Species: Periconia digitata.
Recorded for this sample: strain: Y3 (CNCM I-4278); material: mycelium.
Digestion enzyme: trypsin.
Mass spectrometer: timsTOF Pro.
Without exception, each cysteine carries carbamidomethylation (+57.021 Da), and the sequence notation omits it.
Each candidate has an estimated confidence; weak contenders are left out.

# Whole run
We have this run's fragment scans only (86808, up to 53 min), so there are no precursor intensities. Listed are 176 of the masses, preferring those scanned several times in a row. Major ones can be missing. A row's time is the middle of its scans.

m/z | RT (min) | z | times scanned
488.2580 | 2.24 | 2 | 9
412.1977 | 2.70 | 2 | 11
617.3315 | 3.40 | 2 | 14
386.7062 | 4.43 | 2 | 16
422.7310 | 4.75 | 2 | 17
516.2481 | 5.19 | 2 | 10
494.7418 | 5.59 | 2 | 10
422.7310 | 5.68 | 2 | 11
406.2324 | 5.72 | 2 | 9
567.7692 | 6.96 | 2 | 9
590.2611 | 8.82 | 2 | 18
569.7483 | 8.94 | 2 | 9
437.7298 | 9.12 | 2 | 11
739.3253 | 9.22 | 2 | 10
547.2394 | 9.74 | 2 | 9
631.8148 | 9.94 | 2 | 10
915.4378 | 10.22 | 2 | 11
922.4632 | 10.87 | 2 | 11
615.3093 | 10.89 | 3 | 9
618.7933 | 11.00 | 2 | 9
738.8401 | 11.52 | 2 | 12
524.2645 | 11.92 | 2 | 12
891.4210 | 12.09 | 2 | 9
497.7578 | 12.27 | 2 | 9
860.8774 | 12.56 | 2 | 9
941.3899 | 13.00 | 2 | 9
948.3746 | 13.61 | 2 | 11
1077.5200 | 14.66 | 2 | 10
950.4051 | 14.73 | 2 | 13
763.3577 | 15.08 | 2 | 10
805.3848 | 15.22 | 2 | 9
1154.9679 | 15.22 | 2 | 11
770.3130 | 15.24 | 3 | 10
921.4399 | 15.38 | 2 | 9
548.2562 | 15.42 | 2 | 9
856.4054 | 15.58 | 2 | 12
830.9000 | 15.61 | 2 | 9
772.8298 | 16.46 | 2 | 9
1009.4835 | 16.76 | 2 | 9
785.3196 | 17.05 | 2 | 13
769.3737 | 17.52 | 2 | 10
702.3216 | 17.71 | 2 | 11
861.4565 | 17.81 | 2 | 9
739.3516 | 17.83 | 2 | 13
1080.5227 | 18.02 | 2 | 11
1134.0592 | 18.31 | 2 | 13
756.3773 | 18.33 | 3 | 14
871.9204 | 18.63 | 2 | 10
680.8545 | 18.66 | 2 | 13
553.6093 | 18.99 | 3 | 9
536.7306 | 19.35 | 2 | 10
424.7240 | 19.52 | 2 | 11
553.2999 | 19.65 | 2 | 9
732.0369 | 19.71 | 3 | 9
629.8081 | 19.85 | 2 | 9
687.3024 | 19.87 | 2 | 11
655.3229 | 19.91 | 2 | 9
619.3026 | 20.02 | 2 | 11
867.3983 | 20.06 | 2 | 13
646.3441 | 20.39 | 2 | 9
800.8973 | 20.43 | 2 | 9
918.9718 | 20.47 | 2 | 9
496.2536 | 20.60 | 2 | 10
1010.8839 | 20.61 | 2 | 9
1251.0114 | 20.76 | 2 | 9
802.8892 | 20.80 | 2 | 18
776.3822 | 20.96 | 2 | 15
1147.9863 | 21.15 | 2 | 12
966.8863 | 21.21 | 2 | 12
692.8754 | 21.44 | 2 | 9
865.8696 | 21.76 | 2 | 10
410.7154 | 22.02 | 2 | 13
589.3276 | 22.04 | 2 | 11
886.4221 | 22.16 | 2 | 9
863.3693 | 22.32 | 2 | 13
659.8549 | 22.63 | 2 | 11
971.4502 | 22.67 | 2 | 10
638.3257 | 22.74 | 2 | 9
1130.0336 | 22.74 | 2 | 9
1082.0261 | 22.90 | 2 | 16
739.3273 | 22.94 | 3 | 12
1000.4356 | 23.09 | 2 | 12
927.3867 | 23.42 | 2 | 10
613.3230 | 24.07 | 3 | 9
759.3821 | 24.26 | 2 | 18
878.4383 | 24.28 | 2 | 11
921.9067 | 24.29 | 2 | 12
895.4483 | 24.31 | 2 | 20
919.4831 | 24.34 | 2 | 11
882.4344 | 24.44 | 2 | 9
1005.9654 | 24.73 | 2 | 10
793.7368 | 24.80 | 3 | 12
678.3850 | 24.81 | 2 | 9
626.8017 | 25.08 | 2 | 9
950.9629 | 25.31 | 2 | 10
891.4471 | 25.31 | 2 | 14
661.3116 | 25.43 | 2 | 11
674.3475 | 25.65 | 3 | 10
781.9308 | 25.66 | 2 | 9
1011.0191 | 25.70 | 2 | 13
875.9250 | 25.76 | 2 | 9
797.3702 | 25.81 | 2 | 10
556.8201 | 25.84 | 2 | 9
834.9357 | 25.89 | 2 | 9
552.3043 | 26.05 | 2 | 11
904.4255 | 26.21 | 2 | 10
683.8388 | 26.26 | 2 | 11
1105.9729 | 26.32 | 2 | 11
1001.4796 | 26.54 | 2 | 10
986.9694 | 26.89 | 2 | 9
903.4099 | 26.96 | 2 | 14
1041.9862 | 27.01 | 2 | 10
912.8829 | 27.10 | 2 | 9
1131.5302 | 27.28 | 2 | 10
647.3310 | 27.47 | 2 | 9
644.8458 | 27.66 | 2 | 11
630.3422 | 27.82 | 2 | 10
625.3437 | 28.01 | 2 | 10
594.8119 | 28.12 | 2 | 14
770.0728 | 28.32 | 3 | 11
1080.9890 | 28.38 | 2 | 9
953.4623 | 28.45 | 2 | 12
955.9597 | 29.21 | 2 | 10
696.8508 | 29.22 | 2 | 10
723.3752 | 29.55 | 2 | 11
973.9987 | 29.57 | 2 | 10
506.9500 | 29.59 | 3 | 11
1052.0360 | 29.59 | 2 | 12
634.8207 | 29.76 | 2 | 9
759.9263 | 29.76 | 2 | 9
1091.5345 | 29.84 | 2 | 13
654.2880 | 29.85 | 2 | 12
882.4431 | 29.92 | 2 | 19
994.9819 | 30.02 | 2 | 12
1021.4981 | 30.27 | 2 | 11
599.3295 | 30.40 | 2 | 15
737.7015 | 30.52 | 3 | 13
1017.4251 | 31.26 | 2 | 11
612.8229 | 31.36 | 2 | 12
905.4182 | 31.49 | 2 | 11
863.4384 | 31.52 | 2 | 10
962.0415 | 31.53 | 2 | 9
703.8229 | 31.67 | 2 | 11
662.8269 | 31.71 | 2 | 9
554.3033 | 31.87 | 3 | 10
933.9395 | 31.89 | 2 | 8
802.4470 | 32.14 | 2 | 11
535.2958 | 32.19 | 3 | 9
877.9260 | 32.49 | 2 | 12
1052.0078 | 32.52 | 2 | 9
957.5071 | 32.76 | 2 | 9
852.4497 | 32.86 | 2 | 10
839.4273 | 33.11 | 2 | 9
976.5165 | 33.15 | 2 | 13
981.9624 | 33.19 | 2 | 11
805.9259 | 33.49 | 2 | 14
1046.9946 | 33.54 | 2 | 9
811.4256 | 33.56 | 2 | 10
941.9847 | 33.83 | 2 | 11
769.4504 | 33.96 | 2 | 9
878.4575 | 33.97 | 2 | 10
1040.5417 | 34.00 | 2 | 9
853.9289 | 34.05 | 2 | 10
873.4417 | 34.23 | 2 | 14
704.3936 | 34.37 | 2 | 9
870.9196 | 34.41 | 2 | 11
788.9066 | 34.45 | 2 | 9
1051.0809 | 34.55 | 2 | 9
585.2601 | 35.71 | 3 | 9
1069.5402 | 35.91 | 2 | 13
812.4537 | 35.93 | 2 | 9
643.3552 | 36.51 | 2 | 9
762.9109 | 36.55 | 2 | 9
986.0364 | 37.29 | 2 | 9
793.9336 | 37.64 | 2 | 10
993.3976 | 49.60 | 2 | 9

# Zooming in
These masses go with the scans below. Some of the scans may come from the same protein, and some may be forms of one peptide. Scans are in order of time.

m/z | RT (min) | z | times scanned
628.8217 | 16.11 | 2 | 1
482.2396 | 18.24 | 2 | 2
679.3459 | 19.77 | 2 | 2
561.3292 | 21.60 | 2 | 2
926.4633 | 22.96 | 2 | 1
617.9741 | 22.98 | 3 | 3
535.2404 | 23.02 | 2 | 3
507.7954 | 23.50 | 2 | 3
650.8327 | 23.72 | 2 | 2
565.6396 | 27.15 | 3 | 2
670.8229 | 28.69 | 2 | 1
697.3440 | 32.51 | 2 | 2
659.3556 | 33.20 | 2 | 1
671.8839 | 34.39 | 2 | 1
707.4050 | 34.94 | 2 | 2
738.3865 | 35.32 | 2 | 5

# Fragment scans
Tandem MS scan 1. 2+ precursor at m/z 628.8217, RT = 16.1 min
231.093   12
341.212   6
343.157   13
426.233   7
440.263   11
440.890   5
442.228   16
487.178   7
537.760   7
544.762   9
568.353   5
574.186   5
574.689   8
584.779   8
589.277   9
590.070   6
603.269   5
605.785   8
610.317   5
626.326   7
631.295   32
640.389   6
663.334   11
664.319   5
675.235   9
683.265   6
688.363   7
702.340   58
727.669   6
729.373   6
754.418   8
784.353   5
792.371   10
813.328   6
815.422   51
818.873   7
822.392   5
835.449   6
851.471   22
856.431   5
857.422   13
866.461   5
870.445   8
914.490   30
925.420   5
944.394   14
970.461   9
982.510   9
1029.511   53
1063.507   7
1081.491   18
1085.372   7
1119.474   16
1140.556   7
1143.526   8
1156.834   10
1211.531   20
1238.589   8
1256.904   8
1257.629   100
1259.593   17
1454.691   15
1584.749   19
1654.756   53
Peaks accounted for: 631.295 (y5); 702.340 (y6); 815.422 (y7); 914.490 (y8); 1029.511 (y9); 343.157 (b3); 442.228 (b4); 856.431 (b8); 1140.556 (y10-17)
Suggested sequence: VQDVIATEPER (almost certain)
From: S-adenosyl-L-methionine-dependent methyltransferase (PDIGIT_LOCUS75, A0A9W4U170)

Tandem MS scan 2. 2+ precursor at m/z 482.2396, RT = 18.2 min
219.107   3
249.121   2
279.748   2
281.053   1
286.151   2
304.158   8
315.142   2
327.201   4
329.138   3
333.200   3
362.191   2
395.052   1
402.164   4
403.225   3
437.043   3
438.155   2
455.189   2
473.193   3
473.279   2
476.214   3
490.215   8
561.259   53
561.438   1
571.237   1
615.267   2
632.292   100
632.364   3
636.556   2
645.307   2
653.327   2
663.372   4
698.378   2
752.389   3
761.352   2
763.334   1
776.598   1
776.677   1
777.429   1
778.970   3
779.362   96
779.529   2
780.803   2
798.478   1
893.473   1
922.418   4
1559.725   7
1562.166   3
Peaks accounted for: 304.158 (y2); 561.259 (y5); 632.292 (y6); 779.362 (y7); 286.151 (y2-18); 402.164 (y3-17); 473.193 (y4-17); 615.267 (y6-17); 761.352 (y7-18)
Suggested sequence: ALFAAADER (highly likely)
From: S-adenosyl-L-methionine-dependent methyltransferase (PDIGIT_LOCUS75, A0A9W4U170)

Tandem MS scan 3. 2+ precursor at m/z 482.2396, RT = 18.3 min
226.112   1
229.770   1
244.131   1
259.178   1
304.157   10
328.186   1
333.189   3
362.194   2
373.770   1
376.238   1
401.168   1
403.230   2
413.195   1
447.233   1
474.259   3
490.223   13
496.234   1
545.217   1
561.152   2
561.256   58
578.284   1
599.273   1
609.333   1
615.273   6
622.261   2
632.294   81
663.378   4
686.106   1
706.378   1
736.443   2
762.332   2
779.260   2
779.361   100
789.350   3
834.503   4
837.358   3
Same precursor as scan 2 and at about the same time. The peaks in common include that scan's y2, y5, y6 and y7.
Peaks accounted for: 304.157 (y2); 490.223 (y4); 561.256 (y5); 632.294 (y6); 779.361 (y7); 403.230 (b4); 615.273 (y6-17); 762.332 (y7-17)
Suggested sequence: ALFAAADER (almost certain)
From: S-adenosyl-L-methionine-dependent methyltransferase (PDIGIT_LOCUS75, A0A9W4U170)

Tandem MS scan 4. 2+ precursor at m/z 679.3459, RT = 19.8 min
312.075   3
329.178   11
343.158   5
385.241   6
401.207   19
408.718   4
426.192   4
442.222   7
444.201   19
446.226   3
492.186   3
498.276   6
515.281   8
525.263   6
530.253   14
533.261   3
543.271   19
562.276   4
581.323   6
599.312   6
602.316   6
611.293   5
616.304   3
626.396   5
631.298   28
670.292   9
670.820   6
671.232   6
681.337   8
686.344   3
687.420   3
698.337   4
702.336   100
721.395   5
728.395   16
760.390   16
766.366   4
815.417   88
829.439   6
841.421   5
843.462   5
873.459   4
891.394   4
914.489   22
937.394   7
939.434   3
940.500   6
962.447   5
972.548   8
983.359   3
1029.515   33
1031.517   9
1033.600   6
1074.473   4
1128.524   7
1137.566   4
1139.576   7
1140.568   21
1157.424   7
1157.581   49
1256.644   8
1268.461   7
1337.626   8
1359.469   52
Compared with scan 1, this peptide measures about 101.05 Da heavier. The peaks in common include that scan's y5, y6, y7, y8 and y9. Shifted by that mass: that scan's b3 to 444.201 (b4 here), b4 to 543.271 (b5 here).
Peaks accounted for: 401.207 (y3); 530.253 (y4); 631.298 (y5); 702.336 (y6); 815.417 (y7); 914.489 (y8); 1029.515 (y9); 1157.581 (y10); 1256.644 (y11); 329.178 (b3); 444.201 (b4); 543.271 (b5); 343.158 (y6-17^2); 1139.576 (y10-18); 426.192 (b4-18); 525.263 (b5-18); 515.281 (a5); 670.820 (parent-17^2); 385.241 (int(VIAT)); 442.222 (int(VQDV))
Suggested sequence: TVQDVIATEPER (almost certain)
From: S-adenosyl-L-methionine-dependent methyltransferase (PDIGIT_LOCUS75, A0A9W4U170)

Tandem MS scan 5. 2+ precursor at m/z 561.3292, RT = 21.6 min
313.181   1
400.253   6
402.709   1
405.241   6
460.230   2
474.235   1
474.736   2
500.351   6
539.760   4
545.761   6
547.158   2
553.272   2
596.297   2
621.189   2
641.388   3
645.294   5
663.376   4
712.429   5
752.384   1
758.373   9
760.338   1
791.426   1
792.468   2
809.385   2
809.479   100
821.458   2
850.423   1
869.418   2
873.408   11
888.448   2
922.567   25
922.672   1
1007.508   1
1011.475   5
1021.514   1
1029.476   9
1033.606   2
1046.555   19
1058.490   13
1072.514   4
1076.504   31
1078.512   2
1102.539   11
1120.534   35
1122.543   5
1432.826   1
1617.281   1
Peaks accounted for: 400.253 (y4); 641.388 (y6); 712.429 (y7); 809.479 (y8); 405.241 (y8^2); 922.567 (y9); 313.181 (b3); 792.468 (y8-17); 1033.606 (y10-17)
Suggested sequence: AQIPALQPGVK (almost certain)
From: S-adenosyl-L-methionine-dependent methyltransferase (PDIGIT_LOCUS75, A0A9W4U170)

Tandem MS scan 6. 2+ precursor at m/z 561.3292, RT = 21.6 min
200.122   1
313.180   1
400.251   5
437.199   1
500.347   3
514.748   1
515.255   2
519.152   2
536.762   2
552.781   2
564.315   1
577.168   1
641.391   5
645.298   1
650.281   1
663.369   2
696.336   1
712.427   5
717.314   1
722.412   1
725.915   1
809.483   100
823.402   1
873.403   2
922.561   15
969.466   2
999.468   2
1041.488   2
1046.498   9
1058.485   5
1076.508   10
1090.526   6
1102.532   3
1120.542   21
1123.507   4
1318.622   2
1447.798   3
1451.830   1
Same precursor as scan 5 and at about the same time. Shared peaks include scan 5's b3, y4, y6, y7, y8 and y9.
Peaks accounted for: 400.251 (y4); 641.391 (y6); 712.427 (y7); 809.483 (y8); 922.561 (y9); 313.180 (b3); 722.412 (b7)
Suggested sequence: AQIPALQPGVK (almost certain)
From: S-adenosyl-L-methionine-dependent methyltransferase (PDIGIT_LOCUS75, A0A9W4U170)

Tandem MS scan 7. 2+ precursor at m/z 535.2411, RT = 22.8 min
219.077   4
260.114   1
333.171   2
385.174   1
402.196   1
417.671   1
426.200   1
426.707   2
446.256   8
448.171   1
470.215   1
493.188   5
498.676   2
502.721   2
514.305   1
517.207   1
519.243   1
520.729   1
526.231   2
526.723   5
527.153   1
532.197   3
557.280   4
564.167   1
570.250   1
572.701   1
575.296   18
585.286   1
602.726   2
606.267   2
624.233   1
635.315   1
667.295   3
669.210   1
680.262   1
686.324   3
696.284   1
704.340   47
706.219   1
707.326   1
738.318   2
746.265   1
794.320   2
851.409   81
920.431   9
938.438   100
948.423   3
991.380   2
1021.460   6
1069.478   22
Peaks accounted for: 333.171 (y3); 446.256 (y4); 575.296 (y5); 704.340 (y6); 851.409 (y7); 426.200 (y7^2); 938.438 (y8); 219.077 (b2); 624.233 (b5); 794.320 (b7); 557.280 (y5-18); 686.324 (y6-18); 920.431 (y8-18); 526.231 (parent-18^2); 526.723 (parent-17^2); 1069.478 (parent); 493.188 (int(SFEE)); 519.243 (int(FEEI))
Suggested sequence: MSFEEIGEK (almost certain)
From: S-adenosyl-L-methionine-dependent methyltransferase (PDIGIT_LOCUS75, A0A9W4U170)

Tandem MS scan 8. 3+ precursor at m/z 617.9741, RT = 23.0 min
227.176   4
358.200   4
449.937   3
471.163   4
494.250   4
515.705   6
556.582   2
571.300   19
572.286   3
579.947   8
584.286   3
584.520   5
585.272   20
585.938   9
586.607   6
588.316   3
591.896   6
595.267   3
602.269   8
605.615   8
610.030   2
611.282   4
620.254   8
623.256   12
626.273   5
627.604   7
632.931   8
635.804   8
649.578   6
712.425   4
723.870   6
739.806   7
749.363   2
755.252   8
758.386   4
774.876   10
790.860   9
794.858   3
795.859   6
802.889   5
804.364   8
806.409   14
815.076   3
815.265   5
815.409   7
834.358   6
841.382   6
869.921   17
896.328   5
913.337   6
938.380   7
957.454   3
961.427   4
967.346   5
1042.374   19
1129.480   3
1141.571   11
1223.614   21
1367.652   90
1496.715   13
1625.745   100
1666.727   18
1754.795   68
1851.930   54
Peaks accounted for: 494.250 (y9^2); 1141.571 (y11); 571.300 (y11^2); 635.804 (y12^2); 1367.652 (y13); 1496.715 (y14); 1625.745 (y15); 869.921 (y16^2); 227.176 (b2); 358.200 (y3-17); 804.364 (y15-18^2); 611.282 (int(PEPGMV))
Suggested sequence: ILEEPEPGMVGHTSISR (about even)
From: S-adenosyl-L-methionine-dependent methyltransferase (PDIGIT_LOCUS75, A0A9W4U170), if the peptide is right

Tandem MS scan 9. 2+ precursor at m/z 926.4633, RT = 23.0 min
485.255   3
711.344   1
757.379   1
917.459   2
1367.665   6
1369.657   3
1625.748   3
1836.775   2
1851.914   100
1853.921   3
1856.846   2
Peaks accounted for: 1367.665 (y13); 1625.748 (y15); 485.255 (b4); 711.344 (b6); 917.459 (parent-18^2)
Suggested sequence: ILEEPEPGMVGHTSISR (about even)
From: S-adenosyl-L-methionine-dependent methyltransferase (PDIGIT_LOCUS75, A0A9W4U170), if the peptide is right

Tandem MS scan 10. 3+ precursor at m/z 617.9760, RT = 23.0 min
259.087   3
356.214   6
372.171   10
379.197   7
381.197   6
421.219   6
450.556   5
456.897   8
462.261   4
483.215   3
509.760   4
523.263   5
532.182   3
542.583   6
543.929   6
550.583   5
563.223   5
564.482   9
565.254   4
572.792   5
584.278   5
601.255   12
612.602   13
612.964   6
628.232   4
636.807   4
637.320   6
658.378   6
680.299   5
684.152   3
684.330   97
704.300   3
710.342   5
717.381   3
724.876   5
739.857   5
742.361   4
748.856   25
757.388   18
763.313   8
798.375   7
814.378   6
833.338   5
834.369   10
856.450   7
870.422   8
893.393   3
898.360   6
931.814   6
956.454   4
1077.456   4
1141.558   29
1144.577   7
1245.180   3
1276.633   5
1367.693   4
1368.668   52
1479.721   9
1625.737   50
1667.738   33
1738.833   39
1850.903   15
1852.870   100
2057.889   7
Peaks accounted for: 462.261 (y4); 757.388 (y7); 379.197 (y7^2); 856.450 (y8); 1141.558 (y11); 684.330 (y13^2); 748.856 (y14^2); 1625.737 (y15); 542.583 (y15^3); 1738.833 (y16); 356.214 (b3); 739.857 (y14-18^2); 372.171 (int(LEE))
Suggested sequence: ILEEPEPGMVGHTSISR (almost certain)
From: S-adenosyl-L-methionine-dependent methyltransferase (PDIGIT_LOCUS75, A0A9W4U170)

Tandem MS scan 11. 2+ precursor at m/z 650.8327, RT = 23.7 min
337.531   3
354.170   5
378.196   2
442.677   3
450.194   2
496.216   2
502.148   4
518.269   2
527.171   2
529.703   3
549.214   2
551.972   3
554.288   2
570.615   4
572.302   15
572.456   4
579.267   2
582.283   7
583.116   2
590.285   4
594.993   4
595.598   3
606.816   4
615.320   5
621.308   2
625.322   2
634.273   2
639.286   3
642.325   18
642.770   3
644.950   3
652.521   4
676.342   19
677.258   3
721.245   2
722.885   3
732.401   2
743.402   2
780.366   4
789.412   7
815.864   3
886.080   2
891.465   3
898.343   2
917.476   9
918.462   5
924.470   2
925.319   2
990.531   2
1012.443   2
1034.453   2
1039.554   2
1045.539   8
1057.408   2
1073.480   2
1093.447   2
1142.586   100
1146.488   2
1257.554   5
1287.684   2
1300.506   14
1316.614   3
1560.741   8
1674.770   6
Peaks accounted for: 676.342 (y6); 789.412 (y7); 917.476 (y8); 1045.539 (y9); 1142.586 (y10); 615.320 (y11^2); 625.322 (b6); 924.470 (b9); 642.325 (parent-17^2); 582.283 (int(PQQID))
Suggested sequence: ASPQQIDLAMAR (almost certain)
From: Uncharacterized protein (PDIGIT_LOCUS14493, A0A9W4UV51)

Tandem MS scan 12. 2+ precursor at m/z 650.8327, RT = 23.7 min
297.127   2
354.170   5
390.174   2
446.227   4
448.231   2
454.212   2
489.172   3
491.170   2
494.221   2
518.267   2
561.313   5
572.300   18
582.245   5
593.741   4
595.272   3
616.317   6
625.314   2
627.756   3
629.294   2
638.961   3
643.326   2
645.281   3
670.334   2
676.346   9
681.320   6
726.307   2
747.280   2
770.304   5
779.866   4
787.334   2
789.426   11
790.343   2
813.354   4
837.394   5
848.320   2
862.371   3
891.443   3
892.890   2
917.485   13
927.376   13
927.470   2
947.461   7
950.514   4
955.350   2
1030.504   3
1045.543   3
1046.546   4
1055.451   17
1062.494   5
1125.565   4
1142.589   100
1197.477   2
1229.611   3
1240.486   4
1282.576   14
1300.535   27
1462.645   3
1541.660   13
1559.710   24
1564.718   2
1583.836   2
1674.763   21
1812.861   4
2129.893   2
The same precursor as scan 11 and at about the same time. The peaks in common include that scan's y6, y7, y8, y9 and y10.
Peaks accounted for: 448.231 (y4); 561.313 (y5); 676.346 (y6); 789.426 (y7); 917.485 (y8); 1045.543 (y9); 1142.589 (y10); 1229.611 (y11); 1125.565 (y10-17)
Suggested sequence: ASPQQIDLAMAR (almost certain)
From: Uncharacterized protein (PDIGIT_LOCUS14493, A0A9W4UV51)
Apparently also in the isolation window: FQNPENGVDGPFQYAHK/3 at m/z 649.96, with 390.174 (b3); 518.267 (y4); 787.334 (b7); 1062.494 (y9)

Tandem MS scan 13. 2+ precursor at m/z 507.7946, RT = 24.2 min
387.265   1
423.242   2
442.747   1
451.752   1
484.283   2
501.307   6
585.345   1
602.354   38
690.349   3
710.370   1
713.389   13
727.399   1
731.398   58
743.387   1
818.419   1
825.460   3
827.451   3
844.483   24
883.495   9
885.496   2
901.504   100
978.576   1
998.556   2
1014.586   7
Peaks accounted for: 387.265 (y3); 501.307 (y4); 602.354 (y5); 731.398 (y6); 844.483 (y7); 901.504 (y8); 727.399 (b7); 484.283 (y4-17); 585.345 (y5-17); 713.389 (y6-18); 827.451 (y7-17); 883.495 (y8-18); 442.747 (y8-17^2); 710.370 (b7-17); 1014.586 (parent)
Suggested sequence: IGLETNVIR (almost certain)
From: S-adenosyl-L-methionine-dependent methyltransferase (PDIGIT_LOCUS75, A0A9W4U170)

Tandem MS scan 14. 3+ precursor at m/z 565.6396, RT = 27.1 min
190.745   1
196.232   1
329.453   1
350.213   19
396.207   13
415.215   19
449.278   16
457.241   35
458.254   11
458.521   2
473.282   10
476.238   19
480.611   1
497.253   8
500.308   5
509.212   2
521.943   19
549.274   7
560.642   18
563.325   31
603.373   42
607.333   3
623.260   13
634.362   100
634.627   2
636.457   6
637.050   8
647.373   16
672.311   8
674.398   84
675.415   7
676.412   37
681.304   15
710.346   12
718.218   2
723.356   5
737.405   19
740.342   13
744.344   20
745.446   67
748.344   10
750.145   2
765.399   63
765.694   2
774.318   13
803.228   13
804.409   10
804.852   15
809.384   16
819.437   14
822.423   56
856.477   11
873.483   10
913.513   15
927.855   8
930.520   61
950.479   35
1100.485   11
Peaks accounted for: 603.373 (y5); 674.398 (y6); 745.446 (y7); 873.483 (y8); 930.520 (y9); 350.213 (b3); 449.278 (b4); 563.325 (b6); 634.362 (b7); 765.399 (b8); 822.423 (b9); 950.479 (b10); 856.477 (y8-17); 457.241 (y9-17^2); 804.409 (b9-18); 737.405 (a8)
Suggested sequence: IVHVGGAMGQAAIELTK (almost certain)
From: S-adenosyl-L-methionine-dependent methyltransferase (PDIGIT_LOCUS75, A0A9W4U170)

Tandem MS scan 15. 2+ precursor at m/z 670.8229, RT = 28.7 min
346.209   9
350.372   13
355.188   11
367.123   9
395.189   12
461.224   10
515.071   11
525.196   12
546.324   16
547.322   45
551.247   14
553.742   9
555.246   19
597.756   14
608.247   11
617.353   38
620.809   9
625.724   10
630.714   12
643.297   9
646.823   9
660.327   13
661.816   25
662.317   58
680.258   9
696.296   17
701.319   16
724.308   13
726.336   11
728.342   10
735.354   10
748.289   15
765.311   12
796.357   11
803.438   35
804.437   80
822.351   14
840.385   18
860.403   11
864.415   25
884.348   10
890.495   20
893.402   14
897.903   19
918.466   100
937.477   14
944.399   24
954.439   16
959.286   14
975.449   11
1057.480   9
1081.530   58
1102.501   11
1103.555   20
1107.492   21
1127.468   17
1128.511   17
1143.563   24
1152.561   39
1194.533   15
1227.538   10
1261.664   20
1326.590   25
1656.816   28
Peaks accounted for: 346.209 (y4); 546.324 (y6); 617.353 (y7); 803.438 (y8); 918.466 (y9); 1081.530 (y10); 1152.561 (y11); 724.308 (b6); 1194.533 (b12); 696.296 (a6); 661.816 (parent-18^2); 662.317 (parent-17^2)
Suggested sequence: STAYDWASLGAAK (almost certain)
From: S-adenosyl-L-methionine-dependent methyltransferase (PDIGIT_LOCUS75, A0A9W4U170)

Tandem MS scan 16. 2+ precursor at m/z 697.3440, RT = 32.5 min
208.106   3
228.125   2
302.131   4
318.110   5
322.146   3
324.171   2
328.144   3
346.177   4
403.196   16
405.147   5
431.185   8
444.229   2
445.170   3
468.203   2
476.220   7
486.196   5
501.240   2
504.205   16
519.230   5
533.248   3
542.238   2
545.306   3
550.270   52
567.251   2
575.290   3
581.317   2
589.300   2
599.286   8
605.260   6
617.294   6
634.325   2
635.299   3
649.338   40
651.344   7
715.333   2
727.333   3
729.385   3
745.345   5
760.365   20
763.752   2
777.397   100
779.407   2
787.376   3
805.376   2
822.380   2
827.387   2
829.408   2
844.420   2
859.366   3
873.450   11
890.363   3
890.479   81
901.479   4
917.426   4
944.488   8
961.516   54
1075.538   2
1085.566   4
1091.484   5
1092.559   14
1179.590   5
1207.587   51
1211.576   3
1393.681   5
Peaks accounted for: 346.177 (y3); 550.270 (y5); 649.338 (y6); 777.397 (y7); 890.479 (y8); 961.516 (y9); 1092.559 (y10); 1207.587 (y11); 302.131 (b3); 504.205 (b5); 617.294 (b6); 745.345 (b7); 844.420 (b8); 533.248 (y5-17); 760.365 (y7-17); 873.450 (y8-17); 944.488 (y9-17); 1075.538 (y10-17); 486.196 (b5-18); 599.286 (b6-18); 727.333 (b7-18); 827.387 (b8-17); 589.300 (a6); 1393.681 (parent); 318.110 (int(DMA))
Suggested sequence: SVDMALQVFGNGR (almost certain)
From: S-adenosyl-L-methionine-dependent methyltransferase (PDIGIT_LOCUS75, A0A9W4U170)

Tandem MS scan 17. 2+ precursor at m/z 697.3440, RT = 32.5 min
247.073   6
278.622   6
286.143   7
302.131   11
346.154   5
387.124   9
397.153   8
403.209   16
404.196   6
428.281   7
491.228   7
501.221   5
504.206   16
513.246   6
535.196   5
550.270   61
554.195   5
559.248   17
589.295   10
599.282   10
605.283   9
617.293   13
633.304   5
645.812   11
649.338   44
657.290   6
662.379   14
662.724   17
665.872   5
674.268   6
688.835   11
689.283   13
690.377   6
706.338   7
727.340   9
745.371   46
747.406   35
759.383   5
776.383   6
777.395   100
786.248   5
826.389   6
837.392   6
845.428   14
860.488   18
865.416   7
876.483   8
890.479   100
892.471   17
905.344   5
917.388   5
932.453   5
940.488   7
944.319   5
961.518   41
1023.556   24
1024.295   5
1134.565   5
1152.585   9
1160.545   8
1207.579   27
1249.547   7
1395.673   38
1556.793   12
Same precursor as scan 16 and at about the same time. Shared peaks include scan 16's b5, b6, y5, y6, y7, y8, y9 and y11.
Peaks accounted for: 550.270 (y5); 649.338 (y6); 777.395 (y7); 890.479 (y8); 961.518 (y9); 1207.579 (y11); 302.131 (b3); 504.206 (b5); 617.293 (b6); 599.282 (b6-18); 727.340 (b7-18); 589.295 (a6); 688.835 (parent-17^2); 247.073 (int(DM))
Suggested sequence: SVDMALQVFGNGR (almost certain)
From: S-adenosyl-L-methionine-dependent methyltransferase (PDIGIT_LOCUS75, A0A9W4U170)

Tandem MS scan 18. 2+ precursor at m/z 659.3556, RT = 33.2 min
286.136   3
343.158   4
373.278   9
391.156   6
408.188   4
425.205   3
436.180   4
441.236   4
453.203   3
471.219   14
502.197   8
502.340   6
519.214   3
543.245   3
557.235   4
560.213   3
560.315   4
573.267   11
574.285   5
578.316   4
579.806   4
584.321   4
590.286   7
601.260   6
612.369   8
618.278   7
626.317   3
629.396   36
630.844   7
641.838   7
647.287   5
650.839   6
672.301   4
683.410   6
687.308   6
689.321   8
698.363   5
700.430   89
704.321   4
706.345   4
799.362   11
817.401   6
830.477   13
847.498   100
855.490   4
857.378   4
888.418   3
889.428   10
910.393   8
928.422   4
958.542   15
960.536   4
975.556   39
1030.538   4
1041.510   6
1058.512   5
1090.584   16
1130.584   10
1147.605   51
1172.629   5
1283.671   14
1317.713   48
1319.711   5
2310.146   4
Peaks accounted for: 373.278 (y3); 629.396 (y5); 700.430 (y6); 847.498 (y7); 975.556 (y8); 1090.584 (y9); 1147.605 (y10); 630.844 (y11^2); 343.158 (b4); 471.219 (b5); 618.278 (b6); 689.321 (b7); 1058.512 (b10); 612.369 (y5-17); 683.410 (y6-17); 830.477 (y7-17); 1130.584 (y10-17); 453.203 (b5-18); 601.260 (b6-17); 672.301 (b7-17); 799.362 (b8-18); 590.286 (a6); 650.839 (parent-17^2); 1317.713 (parent); 286.136 (int(LGD)); 391.156 (int(DQF))
Suggested sequence: GLGDQFAQQILK (almost certain)
From: S-adenosyl-L-methionine-dependent methyltransferase (PDIGIT_LOCUS75, A0A9W4U170)

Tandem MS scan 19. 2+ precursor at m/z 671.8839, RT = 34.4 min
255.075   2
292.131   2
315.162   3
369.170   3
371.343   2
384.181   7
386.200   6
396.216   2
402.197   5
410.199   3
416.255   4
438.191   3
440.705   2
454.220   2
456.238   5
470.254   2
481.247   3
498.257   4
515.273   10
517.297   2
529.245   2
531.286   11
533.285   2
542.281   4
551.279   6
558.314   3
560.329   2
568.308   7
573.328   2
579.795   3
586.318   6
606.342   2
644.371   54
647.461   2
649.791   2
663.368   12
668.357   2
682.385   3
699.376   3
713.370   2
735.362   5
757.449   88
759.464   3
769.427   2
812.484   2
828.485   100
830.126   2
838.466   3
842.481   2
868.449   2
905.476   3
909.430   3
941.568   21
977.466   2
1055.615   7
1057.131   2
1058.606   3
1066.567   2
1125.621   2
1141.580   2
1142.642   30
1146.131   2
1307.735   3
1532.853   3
Peaks accounted for: 416.255 (y4); 531.286 (y5); 644.371 (y6); 757.449 (y7); 828.485 (y8); 941.568 (y9); 1055.615 (y10); 1142.642 (y11); 402.197 (b4); 515.273 (b5); 586.318 (b6); 812.484 (b8); 1125.621 (y11-17); 384.181 (b4-18); 498.257 (b5-17); 568.308 (b6-18); 682.385 (b7-17); 663.368 (parent-17^2); 315.162 (int(ISN)); 386.200 (int(SNLA))
Suggested sequence: SISNLAIIDAVAR (almost certain)
From: S-adenosyl-L-methionine-dependent methyltransferase (PDIGIT_LOCUS75, A0A9W4U170)

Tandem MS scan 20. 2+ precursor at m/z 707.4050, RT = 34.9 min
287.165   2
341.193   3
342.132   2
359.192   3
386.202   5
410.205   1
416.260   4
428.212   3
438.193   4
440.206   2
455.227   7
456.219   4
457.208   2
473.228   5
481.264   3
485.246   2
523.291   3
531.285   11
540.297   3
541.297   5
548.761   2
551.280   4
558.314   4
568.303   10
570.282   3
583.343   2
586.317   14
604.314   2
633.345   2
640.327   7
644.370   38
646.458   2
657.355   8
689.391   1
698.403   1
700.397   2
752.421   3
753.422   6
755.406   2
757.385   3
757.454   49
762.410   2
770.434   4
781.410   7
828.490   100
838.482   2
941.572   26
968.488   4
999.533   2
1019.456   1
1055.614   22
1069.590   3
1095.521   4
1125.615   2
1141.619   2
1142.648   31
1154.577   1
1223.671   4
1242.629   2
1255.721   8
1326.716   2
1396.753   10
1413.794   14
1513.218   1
Compared with scan 19, this peptide measures about 71.04 Da heavier. Recurring here: that scan's y4, y5, y6, y7, y8, y9, y10 and y11. Moved by the same mass: that scan's b4 to 473.228 (b5 here), b5 to 586.317 (b6 here), b6 to 657.355 (b7 here).
Peaks accounted for: 416.260 (y4); 531.285 (y5); 644.370 (y6); 757.454 (y7); 828.490 (y8); 941.572 (y9); 1055.614 (y10); 1142.648 (y11); 1255.721 (y12); 359.192 (b4); 473.228 (b5); 586.317 (b6); 657.355 (b7); 770.434 (b8); 1069.590 (b11); 1125.615 (y11-17); 455.227 (b5-18); 568.303 (b6-18); 640.327 (b7-17); 752.421 (b8-18); 698.403 (parent-18^2); 1413.794 (parent); 386.202 (int(SNLA))
Suggested sequence: ASISNLAIIDAVAR (almost certain)
From: S-adenosyl-L-methionine-dependent methyltransferase (PDIGIT_LOCUS75, A0A9W4U170)

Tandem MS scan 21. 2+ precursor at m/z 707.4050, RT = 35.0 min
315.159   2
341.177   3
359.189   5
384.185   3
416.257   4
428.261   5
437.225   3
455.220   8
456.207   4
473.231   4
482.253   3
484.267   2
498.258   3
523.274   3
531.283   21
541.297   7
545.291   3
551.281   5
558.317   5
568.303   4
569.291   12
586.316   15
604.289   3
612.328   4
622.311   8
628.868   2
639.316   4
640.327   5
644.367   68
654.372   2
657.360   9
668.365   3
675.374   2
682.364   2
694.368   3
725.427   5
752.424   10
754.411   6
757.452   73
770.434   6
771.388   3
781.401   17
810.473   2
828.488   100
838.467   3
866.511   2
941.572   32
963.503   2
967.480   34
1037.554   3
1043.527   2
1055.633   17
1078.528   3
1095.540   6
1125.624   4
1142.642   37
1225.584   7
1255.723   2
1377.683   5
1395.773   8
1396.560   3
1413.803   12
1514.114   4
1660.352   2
The same precursor as scan 20 and at about the same time. Shared peaks include scan 20's y4, y5, y6, y7, y8, y9, y11 and y12.
Peaks accounted for: 416.257 (y4); 531.283 (y5); 644.367 (y6); 757.452 (y7); 828.488 (y8); 941.572 (y9); 1142.642 (y11); 1255.723 (y12); 359.189 (b4); 473.231 (b5); 586.316 (b6); 657.360 (b7); 770.434 (b8); 810.473 (y8-18); 1125.624 (y11-17); 341.177 (b4-18); 455.220 (b5-18); 456.207 (b5-17); 568.303 (b6-18); 569.291 (b6-17); 640.327 (b7-17); 752.424 (b8-18); 558.317 (a6); 1413.803 (parent)
Suggested sequence: ASISNLAIIDAVAR (almost certain)
From: S-adenosyl-L-methionine-dependent methyltransferase (PDIGIT_LOCUS75, A0A9W4U170)

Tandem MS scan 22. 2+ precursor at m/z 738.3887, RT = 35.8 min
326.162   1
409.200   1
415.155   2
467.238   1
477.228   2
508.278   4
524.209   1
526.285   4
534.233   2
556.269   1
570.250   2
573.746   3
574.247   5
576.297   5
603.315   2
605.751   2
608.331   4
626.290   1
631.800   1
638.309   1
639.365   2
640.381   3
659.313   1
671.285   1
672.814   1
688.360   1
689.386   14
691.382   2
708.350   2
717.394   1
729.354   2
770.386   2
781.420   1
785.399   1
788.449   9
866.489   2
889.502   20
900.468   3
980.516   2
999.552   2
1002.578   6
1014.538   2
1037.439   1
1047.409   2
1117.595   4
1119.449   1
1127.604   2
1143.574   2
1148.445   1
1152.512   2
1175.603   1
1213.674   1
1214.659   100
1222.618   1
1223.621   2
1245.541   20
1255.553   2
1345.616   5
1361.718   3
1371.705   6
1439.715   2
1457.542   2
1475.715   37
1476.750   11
Peaks accounted for: 477.228 (y4); 576.297 (y5); 689.386 (y6); 788.449 (y7); 889.502 (y8); 1002.578 (y9); 1117.595 (y10); 1214.659 (y11); 1361.718 (y12); 900.468 (b8); 999.552 (b9); 1127.604 (b10); 570.250 (b5-17); 526.285 (int(PDITV)); 639.365 (int(PDITVI))
Suggested sequence: NFPDITVIVQDSK (almost certain)
From: S-adenosyl-L-methionine-dependent methyltransferase (PDIGIT_LOCUS75, A0A9W4U170)

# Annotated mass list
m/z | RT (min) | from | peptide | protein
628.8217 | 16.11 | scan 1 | VQDVIATEPER | S-adenosyl-L-methionine-dependent methyltransferase (A0A9W4U170)
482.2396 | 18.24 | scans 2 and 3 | ALFAAADER | S-adenosyl-L-methionine-dependent methyltransferase (A0A9W4U170)
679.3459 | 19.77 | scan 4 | TVQDVIATEPER | S-adenosyl-L-methionine-dependent methyltransferase (A0A9W4U170)
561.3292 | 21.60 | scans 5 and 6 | AQIPALQPGVK | S-adenosyl-L-methionine-dependent methyltransferase (A0A9W4U170)
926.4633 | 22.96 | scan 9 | ILEEPEPGMVGHTSISR (uncertain) | S-adenosyl-L-methionine-dependent methyltransferase (A0A9W4U170), if the peptide is right
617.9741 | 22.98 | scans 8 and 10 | ILEEPEPGMVGHTSISR | S-adenosyl-L-methionine-dependent methyltransferase (A0A9W4U170)
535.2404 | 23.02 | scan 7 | MSFEEIGEK | S-adenosyl-L-methionine-dependent methyltransferase (A0A9W4U170)
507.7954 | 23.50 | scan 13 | IGLETNVIR | S-adenosyl-L-methionine-dependent methyltransferase (A0A9W4U170)
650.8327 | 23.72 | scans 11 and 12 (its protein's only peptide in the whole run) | ASPQQIDLAMAR | Uncharacterized protein (A0A9W4UV51) (rests on one peptide)
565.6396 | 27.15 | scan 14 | IVHVGGAMGQAAIELTK | S-adenosyl-L-methionine-dependent methyltransferase (A0A9W4U170)
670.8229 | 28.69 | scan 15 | STAYDWASLGAAK | S-adenosyl-L-methionine-dependent methyltransferase (A0A9W4U170)
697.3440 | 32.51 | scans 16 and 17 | SVDMALQVFGNGR | S-adenosyl-L-methionine-dependent methyltransferase (A0A9W4U170)
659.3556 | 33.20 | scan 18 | GLGDQFAQQILK | S-adenosyl-L-methionine-dependent methyltransferase (A0A9W4U170)
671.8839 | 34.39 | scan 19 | SISNLAIIDAVAR | S-adenosyl-L-methionine-dependent methyltransferase (A0A9W4U170)
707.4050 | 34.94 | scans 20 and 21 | ASISNLAIIDAVAR | S-adenosyl-L-methionine-dependent methyltransferase (A0A9W4U170)
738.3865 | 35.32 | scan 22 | NFPDITVIVQDSK | S-adenosyl-L-methionine-dependent methyltransferase (A0A9W4U170)

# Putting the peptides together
- Scans 1, 2, 3, 4, 5, 6, 7, 10, 13, 14, 15, 16, 17, 18, 19, 20, 21 and 22: 14 peptides of S-adenosyl-L-methionine-dependent methyltransferase (PDIGIT_LOCUS75, A0A9W4U170). These scans cover residues 111-124, 137-154, 165-181, 232-243, 266-308, 351-373, 397-409 and 418-426 of its 449 residues. Scans 8 and 9 may belong here too.